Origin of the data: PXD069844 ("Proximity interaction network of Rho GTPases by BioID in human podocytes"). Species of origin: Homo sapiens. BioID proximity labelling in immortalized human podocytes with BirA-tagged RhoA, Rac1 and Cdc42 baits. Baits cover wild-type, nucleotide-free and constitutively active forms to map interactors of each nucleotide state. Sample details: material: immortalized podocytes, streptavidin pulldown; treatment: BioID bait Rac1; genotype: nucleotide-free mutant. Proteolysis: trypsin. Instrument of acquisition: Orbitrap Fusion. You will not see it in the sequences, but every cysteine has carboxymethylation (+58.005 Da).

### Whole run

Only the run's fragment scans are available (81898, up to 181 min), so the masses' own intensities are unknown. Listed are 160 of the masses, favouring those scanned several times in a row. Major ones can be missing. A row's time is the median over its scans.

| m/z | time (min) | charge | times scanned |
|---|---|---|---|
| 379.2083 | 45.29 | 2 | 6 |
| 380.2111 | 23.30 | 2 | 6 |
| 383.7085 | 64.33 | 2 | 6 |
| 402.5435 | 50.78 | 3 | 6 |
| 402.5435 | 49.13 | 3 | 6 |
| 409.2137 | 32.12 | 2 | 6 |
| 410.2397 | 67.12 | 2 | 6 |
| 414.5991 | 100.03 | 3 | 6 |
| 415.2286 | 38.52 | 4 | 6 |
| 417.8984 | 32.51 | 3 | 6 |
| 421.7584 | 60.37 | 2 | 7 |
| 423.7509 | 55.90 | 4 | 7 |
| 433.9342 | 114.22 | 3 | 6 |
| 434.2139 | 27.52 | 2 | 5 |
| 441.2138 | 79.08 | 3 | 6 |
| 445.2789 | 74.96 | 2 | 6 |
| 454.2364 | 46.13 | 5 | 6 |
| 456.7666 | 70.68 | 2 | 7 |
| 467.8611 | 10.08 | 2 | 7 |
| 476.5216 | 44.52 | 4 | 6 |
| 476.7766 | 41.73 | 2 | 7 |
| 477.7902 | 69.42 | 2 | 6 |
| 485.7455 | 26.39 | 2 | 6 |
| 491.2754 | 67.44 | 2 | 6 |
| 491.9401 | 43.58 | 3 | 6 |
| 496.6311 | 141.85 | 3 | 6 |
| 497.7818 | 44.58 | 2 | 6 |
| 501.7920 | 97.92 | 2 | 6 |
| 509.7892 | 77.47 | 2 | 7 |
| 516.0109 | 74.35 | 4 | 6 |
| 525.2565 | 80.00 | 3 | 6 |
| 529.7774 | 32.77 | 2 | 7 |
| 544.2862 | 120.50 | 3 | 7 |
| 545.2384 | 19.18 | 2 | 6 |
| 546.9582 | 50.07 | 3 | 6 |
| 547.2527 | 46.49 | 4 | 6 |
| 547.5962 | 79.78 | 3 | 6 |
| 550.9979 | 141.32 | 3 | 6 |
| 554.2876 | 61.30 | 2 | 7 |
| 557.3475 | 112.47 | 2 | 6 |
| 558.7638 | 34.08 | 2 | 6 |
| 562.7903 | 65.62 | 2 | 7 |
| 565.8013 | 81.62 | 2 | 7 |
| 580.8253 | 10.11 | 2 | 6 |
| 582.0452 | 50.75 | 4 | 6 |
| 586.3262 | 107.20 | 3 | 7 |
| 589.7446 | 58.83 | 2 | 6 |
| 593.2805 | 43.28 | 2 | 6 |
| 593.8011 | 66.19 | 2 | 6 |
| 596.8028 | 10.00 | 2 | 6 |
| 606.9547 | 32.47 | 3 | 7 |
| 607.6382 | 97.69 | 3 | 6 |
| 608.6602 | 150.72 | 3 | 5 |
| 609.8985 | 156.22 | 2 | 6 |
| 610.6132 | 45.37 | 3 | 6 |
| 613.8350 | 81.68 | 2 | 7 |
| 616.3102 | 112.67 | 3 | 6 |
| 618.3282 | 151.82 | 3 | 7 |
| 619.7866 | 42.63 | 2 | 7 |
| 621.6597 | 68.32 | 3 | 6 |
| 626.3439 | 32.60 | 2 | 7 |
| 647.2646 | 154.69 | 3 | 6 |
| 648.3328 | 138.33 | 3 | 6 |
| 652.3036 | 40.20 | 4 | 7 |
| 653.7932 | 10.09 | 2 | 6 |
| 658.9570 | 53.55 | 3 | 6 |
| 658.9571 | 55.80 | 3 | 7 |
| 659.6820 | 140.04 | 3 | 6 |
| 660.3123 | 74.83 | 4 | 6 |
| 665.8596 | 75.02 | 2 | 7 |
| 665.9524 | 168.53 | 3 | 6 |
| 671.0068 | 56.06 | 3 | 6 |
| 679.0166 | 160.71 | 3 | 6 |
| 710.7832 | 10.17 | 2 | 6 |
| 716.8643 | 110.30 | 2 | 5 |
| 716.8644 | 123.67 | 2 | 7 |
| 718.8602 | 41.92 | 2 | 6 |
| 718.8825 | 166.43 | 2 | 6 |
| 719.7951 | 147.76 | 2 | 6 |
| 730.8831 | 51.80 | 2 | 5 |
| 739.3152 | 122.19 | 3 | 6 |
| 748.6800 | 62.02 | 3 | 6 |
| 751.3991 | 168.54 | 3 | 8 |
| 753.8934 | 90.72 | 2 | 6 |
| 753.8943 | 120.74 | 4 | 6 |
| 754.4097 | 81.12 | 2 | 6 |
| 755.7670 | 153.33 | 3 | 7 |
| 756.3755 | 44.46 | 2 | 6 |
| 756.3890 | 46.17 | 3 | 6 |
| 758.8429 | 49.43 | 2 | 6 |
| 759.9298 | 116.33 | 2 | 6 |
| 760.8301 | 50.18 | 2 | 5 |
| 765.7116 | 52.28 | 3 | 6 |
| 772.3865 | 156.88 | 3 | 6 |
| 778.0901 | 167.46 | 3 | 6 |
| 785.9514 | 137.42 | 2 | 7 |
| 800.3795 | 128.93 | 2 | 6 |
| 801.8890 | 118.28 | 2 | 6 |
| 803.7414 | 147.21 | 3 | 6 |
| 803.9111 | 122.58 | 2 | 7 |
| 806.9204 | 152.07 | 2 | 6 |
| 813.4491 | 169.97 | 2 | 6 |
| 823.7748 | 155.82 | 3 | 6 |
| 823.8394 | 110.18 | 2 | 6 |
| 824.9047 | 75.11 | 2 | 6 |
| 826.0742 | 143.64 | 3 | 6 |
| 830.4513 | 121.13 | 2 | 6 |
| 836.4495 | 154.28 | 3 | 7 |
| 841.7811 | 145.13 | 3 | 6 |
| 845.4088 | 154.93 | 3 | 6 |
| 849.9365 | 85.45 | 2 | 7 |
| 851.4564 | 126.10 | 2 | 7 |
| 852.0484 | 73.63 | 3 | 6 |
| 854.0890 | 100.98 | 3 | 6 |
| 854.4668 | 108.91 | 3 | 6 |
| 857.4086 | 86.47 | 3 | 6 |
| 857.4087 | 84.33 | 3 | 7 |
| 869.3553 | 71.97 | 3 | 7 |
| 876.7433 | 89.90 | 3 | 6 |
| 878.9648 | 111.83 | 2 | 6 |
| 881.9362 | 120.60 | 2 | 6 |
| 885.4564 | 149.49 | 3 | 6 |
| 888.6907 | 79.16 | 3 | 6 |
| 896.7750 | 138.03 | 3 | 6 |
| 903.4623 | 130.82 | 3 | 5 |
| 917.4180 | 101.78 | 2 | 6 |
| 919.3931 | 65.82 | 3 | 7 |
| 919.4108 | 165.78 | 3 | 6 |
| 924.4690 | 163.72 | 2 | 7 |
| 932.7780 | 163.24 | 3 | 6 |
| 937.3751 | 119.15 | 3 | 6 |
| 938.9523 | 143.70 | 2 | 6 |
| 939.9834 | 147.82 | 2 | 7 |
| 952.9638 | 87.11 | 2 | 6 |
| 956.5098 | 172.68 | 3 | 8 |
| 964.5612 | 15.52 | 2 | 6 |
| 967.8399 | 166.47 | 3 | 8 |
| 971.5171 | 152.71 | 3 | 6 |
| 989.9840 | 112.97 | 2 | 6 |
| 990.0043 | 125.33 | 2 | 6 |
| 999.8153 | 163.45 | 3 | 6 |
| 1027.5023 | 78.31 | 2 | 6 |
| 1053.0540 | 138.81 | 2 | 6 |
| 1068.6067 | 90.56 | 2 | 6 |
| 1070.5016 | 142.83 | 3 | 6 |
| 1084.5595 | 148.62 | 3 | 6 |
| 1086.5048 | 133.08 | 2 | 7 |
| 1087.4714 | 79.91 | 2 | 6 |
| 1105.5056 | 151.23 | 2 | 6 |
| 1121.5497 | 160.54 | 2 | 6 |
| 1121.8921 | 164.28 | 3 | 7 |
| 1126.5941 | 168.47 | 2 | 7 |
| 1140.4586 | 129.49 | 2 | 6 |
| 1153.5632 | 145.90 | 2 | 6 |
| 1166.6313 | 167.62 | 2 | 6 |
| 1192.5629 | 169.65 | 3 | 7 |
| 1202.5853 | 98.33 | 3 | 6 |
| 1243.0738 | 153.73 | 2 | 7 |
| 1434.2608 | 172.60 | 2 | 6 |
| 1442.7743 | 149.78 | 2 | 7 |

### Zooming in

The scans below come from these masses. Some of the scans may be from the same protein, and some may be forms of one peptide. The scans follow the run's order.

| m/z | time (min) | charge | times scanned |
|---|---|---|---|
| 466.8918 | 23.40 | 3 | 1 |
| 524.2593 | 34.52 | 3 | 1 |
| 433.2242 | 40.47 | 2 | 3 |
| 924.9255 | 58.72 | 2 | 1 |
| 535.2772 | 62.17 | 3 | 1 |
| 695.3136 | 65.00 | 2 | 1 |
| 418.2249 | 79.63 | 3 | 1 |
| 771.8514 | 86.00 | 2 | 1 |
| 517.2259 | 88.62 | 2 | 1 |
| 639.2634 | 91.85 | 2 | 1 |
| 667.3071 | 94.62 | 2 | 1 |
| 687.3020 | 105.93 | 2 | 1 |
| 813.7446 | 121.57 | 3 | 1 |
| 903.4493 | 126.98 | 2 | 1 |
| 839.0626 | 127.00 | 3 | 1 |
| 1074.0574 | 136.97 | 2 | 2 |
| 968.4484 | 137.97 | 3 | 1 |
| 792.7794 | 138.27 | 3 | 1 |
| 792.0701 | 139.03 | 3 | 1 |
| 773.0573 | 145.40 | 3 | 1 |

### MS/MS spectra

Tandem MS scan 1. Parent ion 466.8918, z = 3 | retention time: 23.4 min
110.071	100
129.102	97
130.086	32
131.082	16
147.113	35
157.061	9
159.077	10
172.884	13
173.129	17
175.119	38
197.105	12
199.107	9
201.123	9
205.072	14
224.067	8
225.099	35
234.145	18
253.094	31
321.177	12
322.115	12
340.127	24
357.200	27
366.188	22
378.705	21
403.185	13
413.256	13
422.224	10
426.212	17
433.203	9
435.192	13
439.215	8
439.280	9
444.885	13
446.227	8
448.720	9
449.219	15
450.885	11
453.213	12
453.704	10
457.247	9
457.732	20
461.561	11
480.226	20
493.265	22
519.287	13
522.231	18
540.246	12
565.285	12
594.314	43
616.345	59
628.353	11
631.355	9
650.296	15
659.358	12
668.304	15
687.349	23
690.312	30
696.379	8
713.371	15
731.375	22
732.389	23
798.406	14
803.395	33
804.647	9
Putative IDs:
* [+27.9949]-SHSLSQHTATSSK (likely)
* SHS[+27.9949]LSQHTATSSK (long shot)
Too few site-determining ions to place the modification firmly.
Ion assignments for the first candidate: 147.11 (y1), 234.15 (y2), 321.18 (y3), 422.22 (y4), 493.27 (y5), 594.31 (y6), 731.38 (y7), 366.19 (y7 2+), 253.09 (b2), 340.13 (b3), 453.21 (b4), 540.25 (b5), 668.30 (b6), 403.19 (b7 2+), 453.70 (b8 2+), 129.10 (y1-H2O), 130.09 (y1-NH3), 713.37 (y7-H2O), 565.29 (y11-NH3 2+), 322.12 (b3-H2O), 435.19 (b4-H2O), 522.23 (b5-H2O), 650.30 (b6-H2O), 480.23 (b9-H2O 2+), 225.10 (a2), 173.13 (internal SL-CO), 201.12 (internal SL), 110.07 (immonium H)

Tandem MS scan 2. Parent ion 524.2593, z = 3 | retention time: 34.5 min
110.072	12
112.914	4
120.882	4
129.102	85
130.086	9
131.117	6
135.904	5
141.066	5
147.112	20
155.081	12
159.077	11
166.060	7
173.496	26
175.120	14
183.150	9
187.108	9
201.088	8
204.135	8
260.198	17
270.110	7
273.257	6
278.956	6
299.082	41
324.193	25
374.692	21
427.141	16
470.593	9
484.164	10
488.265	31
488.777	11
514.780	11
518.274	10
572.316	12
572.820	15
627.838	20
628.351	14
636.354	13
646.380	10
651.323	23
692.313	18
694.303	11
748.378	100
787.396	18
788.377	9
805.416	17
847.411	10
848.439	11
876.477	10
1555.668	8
Putative IDs:
* CHQGPIKPYQQGR via the M+1 peak (near certain)
Ion assignments: 175.12 (y1), 488.27 (y4), 651.32 (y5), 748.38 (y6), 374.69 (y6 2+), 876.48 (y7), 572.32 (y10 2+), 636.35 (y11 2+), 299.08 (b2), 427.14 (b3), 484.16 (b4), 694.30 (b6), 627.84 (y11-NH3 2+), 155.08 (internal GP), 110.07 (immonium H), 572.82 (y10 2+ M+1)

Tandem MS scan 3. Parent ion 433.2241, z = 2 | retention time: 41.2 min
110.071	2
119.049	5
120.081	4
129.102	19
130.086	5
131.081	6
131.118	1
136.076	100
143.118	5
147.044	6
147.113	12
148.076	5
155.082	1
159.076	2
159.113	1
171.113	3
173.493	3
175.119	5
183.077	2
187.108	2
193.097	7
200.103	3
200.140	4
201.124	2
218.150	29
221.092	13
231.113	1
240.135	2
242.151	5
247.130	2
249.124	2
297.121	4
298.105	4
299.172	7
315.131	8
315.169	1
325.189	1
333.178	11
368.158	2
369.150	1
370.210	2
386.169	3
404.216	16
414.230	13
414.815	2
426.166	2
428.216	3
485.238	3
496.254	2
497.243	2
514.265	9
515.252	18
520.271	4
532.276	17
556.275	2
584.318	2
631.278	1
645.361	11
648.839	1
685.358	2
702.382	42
Putative IDs:
* YGIQADAK (near certain)
Ion assignments: 147.11 (y1), 218.15 (y2), 333.18 (y3), 404.22 (y4), 532.28 (y5), 645.36 (y6), 702.38 (y7), 221.09 (b2), 129.10 (y1-H2O), 130.09 (y1-NH3), 200.14 (y2-H2O), 201.12 (y2-NH3), 315.17 (y3-H2O), 514.27 (y5-H2O), 685.36 (y7-NH3), 631.28 (b6-NH3), 193.10 (a2), 143.12 (internal GI-CO), 171.11 (internal GI), 200.10 (internal QA), 242.15 (internal IQ), 299.17 (internal GIQ), 315.13 (internal QAD), 370.21 (internal GIQA), 386.17 (internal QADA), 428.22 (internal IQAD), 136.08 (immonium Y)

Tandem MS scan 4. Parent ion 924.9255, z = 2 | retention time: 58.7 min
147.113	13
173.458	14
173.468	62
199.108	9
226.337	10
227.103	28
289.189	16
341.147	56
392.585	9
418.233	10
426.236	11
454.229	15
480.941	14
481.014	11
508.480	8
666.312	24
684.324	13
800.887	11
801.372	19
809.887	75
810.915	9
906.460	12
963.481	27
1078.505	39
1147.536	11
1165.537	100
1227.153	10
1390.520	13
Putative IDs:
* ETPENLSN[+0.9840]GTSSNVEAAK (very likely)
Ion assignments: 147.11 (y1), 289.19 (y3), 418.23 (y4), 906.46 (y9), 963.48 (y10), 1078.51 (y11), 1165.54 (y12), 809.89 (y16 2+), 684.32 (b6), 1147.54 (y12-H2O), 800.89 (y16-H2O 2+), 801.37 (y16-NH3 2+), 666.31 (b6-H2O), 199.11 (internal TP), 227.10 (internal PE), 341.15 (internal PEN), 454.23 (internal PENL)

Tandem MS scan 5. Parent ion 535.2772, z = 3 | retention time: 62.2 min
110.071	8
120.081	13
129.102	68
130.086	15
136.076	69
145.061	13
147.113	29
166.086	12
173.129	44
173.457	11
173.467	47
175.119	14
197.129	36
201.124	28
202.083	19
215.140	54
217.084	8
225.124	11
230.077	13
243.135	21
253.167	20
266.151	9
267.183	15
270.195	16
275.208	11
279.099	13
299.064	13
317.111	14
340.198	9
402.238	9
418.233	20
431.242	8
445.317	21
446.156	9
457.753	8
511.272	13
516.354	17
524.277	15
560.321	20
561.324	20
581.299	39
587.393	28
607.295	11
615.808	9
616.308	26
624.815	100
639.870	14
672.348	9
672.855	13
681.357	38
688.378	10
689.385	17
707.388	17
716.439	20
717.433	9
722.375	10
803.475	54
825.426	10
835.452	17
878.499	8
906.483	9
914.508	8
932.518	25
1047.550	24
Putative IDs:
* ELLSNDESEAAGLKK (near certain)
Ion assignments: 147.11 (y1), 275.21 (y2), 445.32 (y4), 516.35 (y5), 587.39 (y6), 716.44 (y7), 803.48 (y8), 402.24 (y8 2+), 932.52 (y9), 1047.55 (y10), 524.28 (y10 2+), 581.30 (y11 2+), 624.82 (y12 2+), 681.36 (y13 2+), 243.14 (b2), 129.10 (y1-H2O), 130.09 (y1-NH3), 914.51 (y9-H2O), 457.75 (y9-H2O 2+), 615.81 (y12-H2O 2+), 616.31 (y12-NH3 2+), 672.35 (y13-H2O 2+), 672.86 (y13-NH3 2+), 225.12 (b2-H2O), 215.14 (a2), 173.13 (internal LS-CO), 201.12 (internal LS), 202.08 (internal SN), 217.08 (internal ES), 317.11 (internal SND), 446.16 (internal SNDE)

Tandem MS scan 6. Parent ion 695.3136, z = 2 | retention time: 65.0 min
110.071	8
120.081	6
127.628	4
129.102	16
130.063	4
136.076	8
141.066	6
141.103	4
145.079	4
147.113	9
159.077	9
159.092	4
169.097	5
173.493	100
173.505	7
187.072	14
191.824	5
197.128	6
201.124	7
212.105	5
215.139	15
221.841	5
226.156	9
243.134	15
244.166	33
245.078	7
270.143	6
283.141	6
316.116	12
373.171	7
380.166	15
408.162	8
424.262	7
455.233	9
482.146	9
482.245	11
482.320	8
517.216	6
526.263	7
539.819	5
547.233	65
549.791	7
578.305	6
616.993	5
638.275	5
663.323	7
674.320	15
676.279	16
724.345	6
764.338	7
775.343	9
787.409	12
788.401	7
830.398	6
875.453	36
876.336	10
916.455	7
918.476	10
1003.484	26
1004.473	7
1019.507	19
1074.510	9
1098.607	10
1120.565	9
Putative IDs:
* ADEASELACPTPK (near certain)
Ion assignments: 147.11 (y1), 244.17 (y2), 674.32 (y6), 787.41 (y7), 916.46 (y8), 1003.48 (y9), 1074.51 (y10), 187.07 (b2), 316.12 (b3), 129.10 (y1-H2O), 226.16 (y2-H2O), 424.26 (y4-H2O), 159.08 (a2)

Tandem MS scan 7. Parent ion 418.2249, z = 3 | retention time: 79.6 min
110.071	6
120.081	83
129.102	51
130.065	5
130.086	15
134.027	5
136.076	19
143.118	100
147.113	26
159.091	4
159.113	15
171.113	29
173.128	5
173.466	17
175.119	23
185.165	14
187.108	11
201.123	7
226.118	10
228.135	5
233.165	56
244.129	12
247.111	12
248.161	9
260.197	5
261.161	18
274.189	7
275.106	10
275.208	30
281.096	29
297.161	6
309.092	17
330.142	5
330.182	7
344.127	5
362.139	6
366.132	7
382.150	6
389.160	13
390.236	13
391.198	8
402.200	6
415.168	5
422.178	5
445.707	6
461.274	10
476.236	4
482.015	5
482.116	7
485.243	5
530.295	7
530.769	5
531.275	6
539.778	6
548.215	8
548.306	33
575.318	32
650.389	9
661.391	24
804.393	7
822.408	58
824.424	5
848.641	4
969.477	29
Putative IDs:
* AVIFCLSADKK (near certain)
Ion assignments: 147.11 (y1), 275.21 (y2), 390.24 (y3), 461.27 (y4), 548.31 (y5), 661.39 (y6), 822.41 (y7), 969.48 (y8), 485.24 (y8 2+), 171.11 (b2), 129.10 (y1-H2O), 130.09 (y1-NH3), 187.11 (y3-NH3 2+), 530.30 (y5-H2O), 531.28 (y5-NH3), 804.39 (y7-H2O), 476.24 (y8-H2O 2+), 143.12 (a2), 173.13 (internal LS-CO), 201.12 (internal LS), 233.17 (internal IF-CO), 244.13 (internal DK), 247.11 (internal CL-CO), 261.16 (internal IF), 275.11 (internal CL), 281.10 (internal FC-CO), 309.09 (internal FC), 344.13 (internal CLS-H2O), 362.14 (internal CLS), 402.20 (internal SADK), 422.18 (internal IFC), 120.08 (immonium F)

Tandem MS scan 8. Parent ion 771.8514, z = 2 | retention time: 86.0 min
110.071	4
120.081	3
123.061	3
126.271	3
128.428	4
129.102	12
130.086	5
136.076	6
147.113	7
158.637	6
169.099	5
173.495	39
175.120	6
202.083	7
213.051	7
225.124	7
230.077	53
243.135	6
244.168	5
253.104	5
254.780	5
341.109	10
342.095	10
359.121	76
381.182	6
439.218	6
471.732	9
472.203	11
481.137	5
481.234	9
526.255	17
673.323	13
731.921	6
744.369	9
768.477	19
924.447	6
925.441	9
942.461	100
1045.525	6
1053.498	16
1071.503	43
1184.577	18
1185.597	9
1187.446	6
Putative IDs:
* NDEIEPTAFSYEK (near certain)
Ion assignments: 147.11 (y1), 439.22 (y3), 526.26 (y4), 673.32 (y5), 744.37 (y6), 942.46 (y8), 471.73 (y8 2+), 1071.50 (y9), 1184.58 (y10), 230.08 (b2), 359.12 (b3), 472.20 (b4), 129.10 (y1-H2O), 130.09 (y1-NH3), 924.45 (y8-H2O), 925.44 (y8-NH3), 1053.50 (y9-H2O), 213.05 (b2-NH3), 341.11 (b3-H2O), 342.10 (b3-NH3), 202.08 (a2), 225.12 (internal EI-H2O), 243.14 (internal EI), 120.08 (immonium F), 136.08 (immonium Y)

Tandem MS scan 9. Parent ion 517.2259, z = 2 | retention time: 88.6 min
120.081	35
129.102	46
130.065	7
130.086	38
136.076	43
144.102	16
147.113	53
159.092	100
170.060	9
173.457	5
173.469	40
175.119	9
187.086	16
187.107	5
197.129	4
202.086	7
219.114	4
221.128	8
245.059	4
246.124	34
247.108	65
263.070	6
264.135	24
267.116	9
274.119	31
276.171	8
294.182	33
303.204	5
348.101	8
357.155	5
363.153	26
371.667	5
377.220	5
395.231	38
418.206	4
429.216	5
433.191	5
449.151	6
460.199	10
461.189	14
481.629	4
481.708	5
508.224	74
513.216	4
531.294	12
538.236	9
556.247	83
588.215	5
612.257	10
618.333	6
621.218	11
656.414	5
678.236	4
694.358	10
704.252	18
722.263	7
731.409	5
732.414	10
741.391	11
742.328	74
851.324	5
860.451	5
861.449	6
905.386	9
Putative IDs:
* QYWCTFK (near certain)
Ion assignments: 147.11 (y1), 294.18 (y2), 395.23 (y3), 556.25 (y4), 742.33 (y5), 371.67 (y5 2+), 905.39 (y6), 129.10 (y1-H2O), 130.09 (y1-NH3), 276.17 (y2-H2O), 377.22 (y3-H2O), 538.24 (y4-H2O), 363.15 (y5-NH3 2+), 274.12 (b2-H2O), 460.20 (b3-H2O), 461.19 (b3-NH3), 621.22 (b4-H2O), 722.26 (b5-H2O), 264.14 (a2), 508.22 (precursor-H2O 2+), 245.06 (internal CT-H2O), 263.07 (internal CT), 348.10 (internal WC), 449.15 (internal WCT), 120.08 (immonium F), 136.08 (immonium Y), 159.09 (immonium W)

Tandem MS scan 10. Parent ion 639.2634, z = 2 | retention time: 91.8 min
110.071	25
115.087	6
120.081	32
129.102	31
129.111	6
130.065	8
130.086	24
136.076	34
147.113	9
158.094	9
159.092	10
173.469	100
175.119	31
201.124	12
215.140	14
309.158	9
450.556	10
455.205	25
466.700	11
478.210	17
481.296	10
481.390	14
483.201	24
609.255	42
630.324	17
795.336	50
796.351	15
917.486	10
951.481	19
Putative IDs:
* [-17.0265]-QYAHWMAACR (near certain)
Ion assignments: 175.12 (y1), 478.21 (y4), 609.26 (y5), 795.34 (y6), 466.70 (y7 2+), 483.20 (b4), 158.09 (y1-NH3), 455.21 (a4), 110.07 (immonium H), 136.08 (immonium Y), 159.09 (immonium W)

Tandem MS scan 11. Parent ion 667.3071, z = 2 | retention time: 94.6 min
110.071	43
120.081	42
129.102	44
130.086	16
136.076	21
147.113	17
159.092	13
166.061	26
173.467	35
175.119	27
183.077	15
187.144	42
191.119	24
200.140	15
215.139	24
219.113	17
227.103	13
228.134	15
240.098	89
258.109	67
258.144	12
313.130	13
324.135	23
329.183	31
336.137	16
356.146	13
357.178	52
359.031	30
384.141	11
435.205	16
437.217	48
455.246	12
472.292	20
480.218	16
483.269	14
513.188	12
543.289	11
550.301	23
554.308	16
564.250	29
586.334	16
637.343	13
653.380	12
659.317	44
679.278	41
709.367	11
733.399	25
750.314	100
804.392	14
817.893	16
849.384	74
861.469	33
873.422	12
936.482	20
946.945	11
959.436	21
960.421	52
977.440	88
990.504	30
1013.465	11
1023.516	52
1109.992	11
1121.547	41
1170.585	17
Putative IDs:
* [+42.0106]-ASGVQVADEVCR (near certain)
Ion assignments: 175.12 (y1), 336.14 (y2), 435.21 (y3), 564.25 (y4), 679.28 (y5), 750.31 (y6), 849.38 (y7), 977.44 (y8), 258.11 (b3), 357.18 (b4), 959.44 (y8-H2O), 960.42 (y8-NH3), 480.22 (y8-H2O 2+), 183.08 (b2-H2O), 240.10 (b3-H2O), 637.34 (b7-H2O), 329.18 (a4), 200.14 (internal VQ-CO), 228.13 (internal VQ)

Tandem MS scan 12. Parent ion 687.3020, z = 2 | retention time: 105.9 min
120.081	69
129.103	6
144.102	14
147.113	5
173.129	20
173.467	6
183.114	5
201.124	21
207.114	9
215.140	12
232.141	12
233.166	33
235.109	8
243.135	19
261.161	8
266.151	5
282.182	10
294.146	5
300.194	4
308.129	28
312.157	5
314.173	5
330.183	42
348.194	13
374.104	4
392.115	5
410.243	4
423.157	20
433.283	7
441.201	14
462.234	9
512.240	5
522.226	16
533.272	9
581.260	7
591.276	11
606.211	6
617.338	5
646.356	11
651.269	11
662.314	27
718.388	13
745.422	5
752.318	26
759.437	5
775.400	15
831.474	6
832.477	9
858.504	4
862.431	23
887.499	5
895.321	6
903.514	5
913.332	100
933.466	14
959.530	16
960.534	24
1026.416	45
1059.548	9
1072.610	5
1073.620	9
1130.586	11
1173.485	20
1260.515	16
Putative IDs:
* LSFICTEVDCK (near certain)
Ion assignments: 147.11 (y1), 308.13 (y2), 423.16 (y3), 522.23 (y4), 651.27 (y5), 752.32 (y6), 913.33 (y7), 1026.42 (y8), 1173.49 (y9), 1260.52 (y10), 201.12 (b2), 348.19 (b3), 129.10 (y1-H2O), 895.32 (y7-H2O), 183.11 (b2-H2O), 330.18 (b3-H2O), 173.13 (a2), 207.11 (internal SF-CO), 233.17 (internal FI-CO), 235.11 (internal SF), 261.16 (internal FI), 374.10 (internal CTE-H2O), 392.12 (internal CTE), 120.08 (immonium F)

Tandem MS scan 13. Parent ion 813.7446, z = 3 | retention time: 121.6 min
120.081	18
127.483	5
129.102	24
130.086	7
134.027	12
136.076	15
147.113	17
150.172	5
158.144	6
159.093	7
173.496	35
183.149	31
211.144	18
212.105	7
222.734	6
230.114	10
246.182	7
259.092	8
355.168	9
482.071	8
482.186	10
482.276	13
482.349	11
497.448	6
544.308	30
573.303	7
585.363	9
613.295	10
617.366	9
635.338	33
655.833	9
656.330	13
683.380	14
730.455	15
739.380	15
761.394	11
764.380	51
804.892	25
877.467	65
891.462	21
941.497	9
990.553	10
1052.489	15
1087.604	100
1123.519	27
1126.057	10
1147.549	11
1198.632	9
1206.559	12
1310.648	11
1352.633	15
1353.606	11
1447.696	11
Putative IDs:
* KLEVFLCCATQPIIESSSNIK (near certain)
Ion assignments: 147.11 (y1), 635.34 (y6), 764.38 (y7), 877.47 (y8), 990.55 (y9), 1087.60 (y10), 544.31 (y10 2+), 617.37 (b5), 730.46 (b6), 891.46 (b7), 1052.49 (b8), 1123.52 (b9), 1352.63 (b11), 129.10 (y1-H2O), 130.09 (y1-NH3), 1198.63 (y11-NH3), 1147.55 (y20-NH3 2+), 1206.56 (b10-H2O), 183.15 (internal PI-CO), 211.14 (internal PI), 212.11 (internal TQ-H2O), 230.11 (internal TQ), 120.08 (immonium F)

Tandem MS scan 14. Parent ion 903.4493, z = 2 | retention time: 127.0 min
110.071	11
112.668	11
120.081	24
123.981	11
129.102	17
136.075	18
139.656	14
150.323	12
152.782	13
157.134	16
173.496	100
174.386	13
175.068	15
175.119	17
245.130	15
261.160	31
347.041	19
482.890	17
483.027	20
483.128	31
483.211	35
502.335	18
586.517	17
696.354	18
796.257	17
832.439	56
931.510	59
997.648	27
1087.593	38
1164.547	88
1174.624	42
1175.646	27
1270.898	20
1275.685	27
Putative IDs:
* AINCATSGVVGLVNCLR (very likely)
Ion assignments: 175.12 (y1), 832.44 (y7), 931.51 (y8), 1087.59 (y10), 1174.62 (y11), 1275.69 (y12), 157.13 (a2)

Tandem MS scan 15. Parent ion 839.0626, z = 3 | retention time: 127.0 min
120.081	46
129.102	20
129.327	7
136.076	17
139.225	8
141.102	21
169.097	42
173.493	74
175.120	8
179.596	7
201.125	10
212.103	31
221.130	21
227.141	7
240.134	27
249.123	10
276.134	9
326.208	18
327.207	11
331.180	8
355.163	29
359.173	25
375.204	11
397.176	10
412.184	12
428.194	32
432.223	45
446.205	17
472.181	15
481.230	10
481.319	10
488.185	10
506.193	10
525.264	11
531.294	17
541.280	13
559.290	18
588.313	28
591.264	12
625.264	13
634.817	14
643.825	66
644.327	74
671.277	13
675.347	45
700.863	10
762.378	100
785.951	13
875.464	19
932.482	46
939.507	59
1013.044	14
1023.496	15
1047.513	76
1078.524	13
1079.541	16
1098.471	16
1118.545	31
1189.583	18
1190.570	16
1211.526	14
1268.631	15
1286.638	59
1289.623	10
Putative IDs:
* ESGFSYPNFSLPAAN[+0.9840]GLSSGVGGGGGK (near certain)
Ion assignments: 375.20 (y5), 432.22 (y6), 531.29 (y7), 588.31 (y8), 675.35 (y9), 762.38 (y10), 875.46 (y11), 932.48 (y12), 1047.51 (y13), 1118.55 (y14), 1189.58 (y15), 1286.64 (y16), 643.83 (y16 2+), 671.28 (b6), 129.10 (y1-H2O), 1268.63 (y16-H2O), 634.82 (y16-H2O 2+), 1098.47 (b10-H2O), 141.10 (internal PA-CO), 169.10 (internal PA), 201.13 (internal SL), 212.10 (internal PN), 240.13 (internal PAA), 355.16 (internal PAAN[+0.9840]), 359.17 (internal PNF), 412.18 (internal PAAN[+0.9840]G), 446.21 (internal PNFS), 559.29 (internal PNFSL), 120.08 (immonium F), 136.08 (immonium Y), 644.33 (y16 2+ M+1)

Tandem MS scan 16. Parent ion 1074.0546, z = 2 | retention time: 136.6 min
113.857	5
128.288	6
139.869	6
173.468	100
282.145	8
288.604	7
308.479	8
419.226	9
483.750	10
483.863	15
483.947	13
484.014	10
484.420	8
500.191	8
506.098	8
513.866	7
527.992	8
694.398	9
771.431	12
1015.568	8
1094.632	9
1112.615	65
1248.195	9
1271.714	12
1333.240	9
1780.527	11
Putative IDs:
* INCVAAVFSAPPFPAAIGSQK via the M+1 peak (toss-up)
Ion assignments: 419.23 (y4), 771.43 (y8), 1015.57 (y10), 1112.62 (y11)

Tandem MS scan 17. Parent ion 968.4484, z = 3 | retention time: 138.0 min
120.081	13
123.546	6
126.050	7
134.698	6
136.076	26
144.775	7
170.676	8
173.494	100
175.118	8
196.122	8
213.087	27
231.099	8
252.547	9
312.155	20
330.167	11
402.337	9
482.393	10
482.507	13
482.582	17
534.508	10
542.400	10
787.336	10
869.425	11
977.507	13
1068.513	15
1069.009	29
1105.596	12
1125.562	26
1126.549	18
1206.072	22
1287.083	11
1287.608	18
Putative IDs:
* ETVYCLNDDDETEVLKEDIIQGFR via the M+1 peak (very likely)
Ion assignments: 175.12 (y1), 977.51 (y8), 1105.60 (y9), 1068.51 (y18 2+), 1287.08 (y21 2+), 231.10 (b2), 330.17 (b3), 213.09 (b2-H2O), 312.16 (b3-H2O), 120.08 (immonium F), 136.08 (immonium Y), 1069.01 (y18 2+ M+1)

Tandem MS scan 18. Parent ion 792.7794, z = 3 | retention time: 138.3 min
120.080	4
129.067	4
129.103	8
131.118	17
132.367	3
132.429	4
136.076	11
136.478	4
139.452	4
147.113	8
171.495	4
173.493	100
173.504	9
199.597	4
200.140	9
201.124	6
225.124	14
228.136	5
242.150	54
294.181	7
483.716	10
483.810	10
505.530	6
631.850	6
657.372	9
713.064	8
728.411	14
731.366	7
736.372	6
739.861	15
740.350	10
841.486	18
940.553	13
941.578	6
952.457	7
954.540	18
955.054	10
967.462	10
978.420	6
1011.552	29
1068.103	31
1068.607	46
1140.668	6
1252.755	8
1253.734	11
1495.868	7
Putative IDs:
* LQLNGN[+0.9840]LQLELAQVLAQERPK (toss-up)
* LQLN[+0.9840]GNLQLELAQVLAQERPK (long shot)
* LQLNGNLQLELAQ[+0.9840]VLAQERPK (long shot)
* LQLNGNLQ[+0.9840]LELAQVLAQERPK (long shot)
Too few site-determining ions to place the modification firmly.
Ion assignments for the first candidate: 147.11 (y1), 657.37 (y5), 728.41 (y6), 841.49 (y7), 940.55 (y8), 1068.61 (y9), 1252.76 (y11), 954.54 (y17 2+), 1011.55 (y18 2+), 1068.10 (y19 2+), 242.15 (b2), 129.10 (y1-H2O), 225.12 (b2-NH3), 200.14 (internal LN-CO), 228.14 (internal LN)

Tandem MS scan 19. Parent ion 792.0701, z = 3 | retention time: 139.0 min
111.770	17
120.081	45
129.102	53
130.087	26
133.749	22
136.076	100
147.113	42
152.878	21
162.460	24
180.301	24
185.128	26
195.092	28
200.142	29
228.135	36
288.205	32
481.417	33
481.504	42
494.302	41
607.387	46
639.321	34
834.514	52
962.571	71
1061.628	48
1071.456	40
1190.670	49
Putative IDs:
* GKTM[+15.9949]ADSSYNLEVQNILSFLK (very likely)
Ion assignments: 147.11 (y1), 494.30 (y4), 607.39 (y5), 834.51 (y7), 962.57 (y8), 1061.63 (y9), 1190.67 (y10), 1071.46 (b10), 129.10 (y1-H2O), 130.09 (y1-NH3), 200.14 (internal NL-CO), 228.14 (internal NL), 120.08 (immonium F), 136.08 (immonium Y)

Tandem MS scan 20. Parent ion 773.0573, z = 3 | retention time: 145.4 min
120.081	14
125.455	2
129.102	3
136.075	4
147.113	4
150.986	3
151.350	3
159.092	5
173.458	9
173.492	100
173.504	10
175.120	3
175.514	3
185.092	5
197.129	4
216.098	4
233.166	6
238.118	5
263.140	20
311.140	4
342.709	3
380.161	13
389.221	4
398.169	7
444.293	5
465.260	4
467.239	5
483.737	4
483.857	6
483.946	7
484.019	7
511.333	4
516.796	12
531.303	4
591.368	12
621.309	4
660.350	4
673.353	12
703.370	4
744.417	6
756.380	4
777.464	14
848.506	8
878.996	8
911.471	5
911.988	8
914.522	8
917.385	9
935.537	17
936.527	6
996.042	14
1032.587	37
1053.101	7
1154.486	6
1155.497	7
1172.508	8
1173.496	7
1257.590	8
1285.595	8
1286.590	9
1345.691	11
Putative IDs:
* GGFSFGNVEPASLPSASVFVLGR + a sodium ion in place of a proton (+21.982 Da) (site open) (toss-up)
Ion assignments: 175.12 (y1), 444.29 (y4), 591.37 (y5), 777.46 (y7), 848.51 (y8), 935.54 (y9), 1032.59 (y10), 516.80 (y10 2+), 911.47 (y18 2+), 917.39 (b9), 1172.51 (b12), 1285.60 (b13), 1154.49 (b12-H2O), 1155.50 (b12-NH3), 1257.59 (a13), 120.08 (immonium F), 1286.59 (b13 M+1)

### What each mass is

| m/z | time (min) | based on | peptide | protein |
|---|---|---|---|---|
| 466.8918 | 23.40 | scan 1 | [+27.9949]-SHSLSQHTATSSK (site uncertain) | NUP153 |
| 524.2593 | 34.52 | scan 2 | CHQGPIKPYQQGR via the M+1 peak | NUP153 |
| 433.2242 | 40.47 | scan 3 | YGIQADAK | FERMT2 |
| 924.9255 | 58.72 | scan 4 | ETPENLSN[+0.9840]GTSSNVEAAK | PSD3 |
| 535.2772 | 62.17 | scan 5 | ELLSNDESEAAGLKK | PSD3 |
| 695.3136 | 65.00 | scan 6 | ADEASELACPTPK | FASN |
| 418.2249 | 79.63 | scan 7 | AVIFCLSADKK | DSTN |
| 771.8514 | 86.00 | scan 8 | NDEIEPTAFSYEK | PLCB4 |
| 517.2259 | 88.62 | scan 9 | QYWCTFK | FERMT2 |
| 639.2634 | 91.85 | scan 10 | [-17.0265]-QYAHWMAACR | FERMT2 |
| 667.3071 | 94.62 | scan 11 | [+42.0106]-ASGVQVADEVCR | DSTN |
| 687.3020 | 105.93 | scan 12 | LSFICTEVDCK | FERMT2 |
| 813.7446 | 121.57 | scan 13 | KLEVFLCCATQPIIESSSNIK | RP2 |
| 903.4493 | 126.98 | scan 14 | AINCATSGVVGLVNCLR | FASN |
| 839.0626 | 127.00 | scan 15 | ESGFSYPNFSLPAAN[+0.9840]GLSSGVGGGGGK | NUP153 |
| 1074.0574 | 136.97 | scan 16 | INCVAAVFSAPPFPAAIGSQK via the M+1 peak (uncertain) | PSD3, if the peptide is right |
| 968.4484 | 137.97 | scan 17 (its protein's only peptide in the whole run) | ETVYCLNDDDETEVLKEDIIQGFR via the M+1 peak | XRCC5 (rests on one peptide) |
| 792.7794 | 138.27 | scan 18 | LQLNGN[+0.9840]LQLELAQVLAQERPK (only a guess) | FASN, if the peptide is right |
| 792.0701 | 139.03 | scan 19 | GKTM[+15.9949]ADSSYNLEVQNILSFLK | FERMT2 |
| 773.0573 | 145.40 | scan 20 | GGFSFGNVEPASLPSASVFVLGR, carrying a sodium ion in place of a proton (+21.982 Da) at an undetermined site (only a guess) | NUP153, if the peptide is right |

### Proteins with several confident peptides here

- Scans 1, 2 and 15: 3 peptides of Nuclear pore complex protein Nup153 (NUP153, P49790). These scans cover residues 21-33, 215-227 and 422-448 of its 1475 residues. Scan 20 may belong here too.
- Scans 3, 9, 10, 12 and 19: 5 peptides of Fermitin family homolog 2 (FERMT2, Q96AC1). These scans cover residues 82-89, 394-400, 463-472, 477-497 and 634-644 of its 680 residues.
- Scans 4 and 5: 2 peptides of PH and SEC7 domain-containing protein 3 (PSD3, Q9NYI0). These scans cover residues 569-586 and 994-1008 of its 1048 residues. Scan 16 may belong here too.
- Scans 6 and 14: 2 peptides of Fatty acid synthase (FASN, P49327). These scans cover residues 1445-1461 and 2194-2206 of its 2511 residues. Scan 18 may belong here too.
- Scans 7 and 11: 2 peptides of Destrin (DSTN, P60981). These scans cover residues 2-13 and 35-45 of its 165 residues.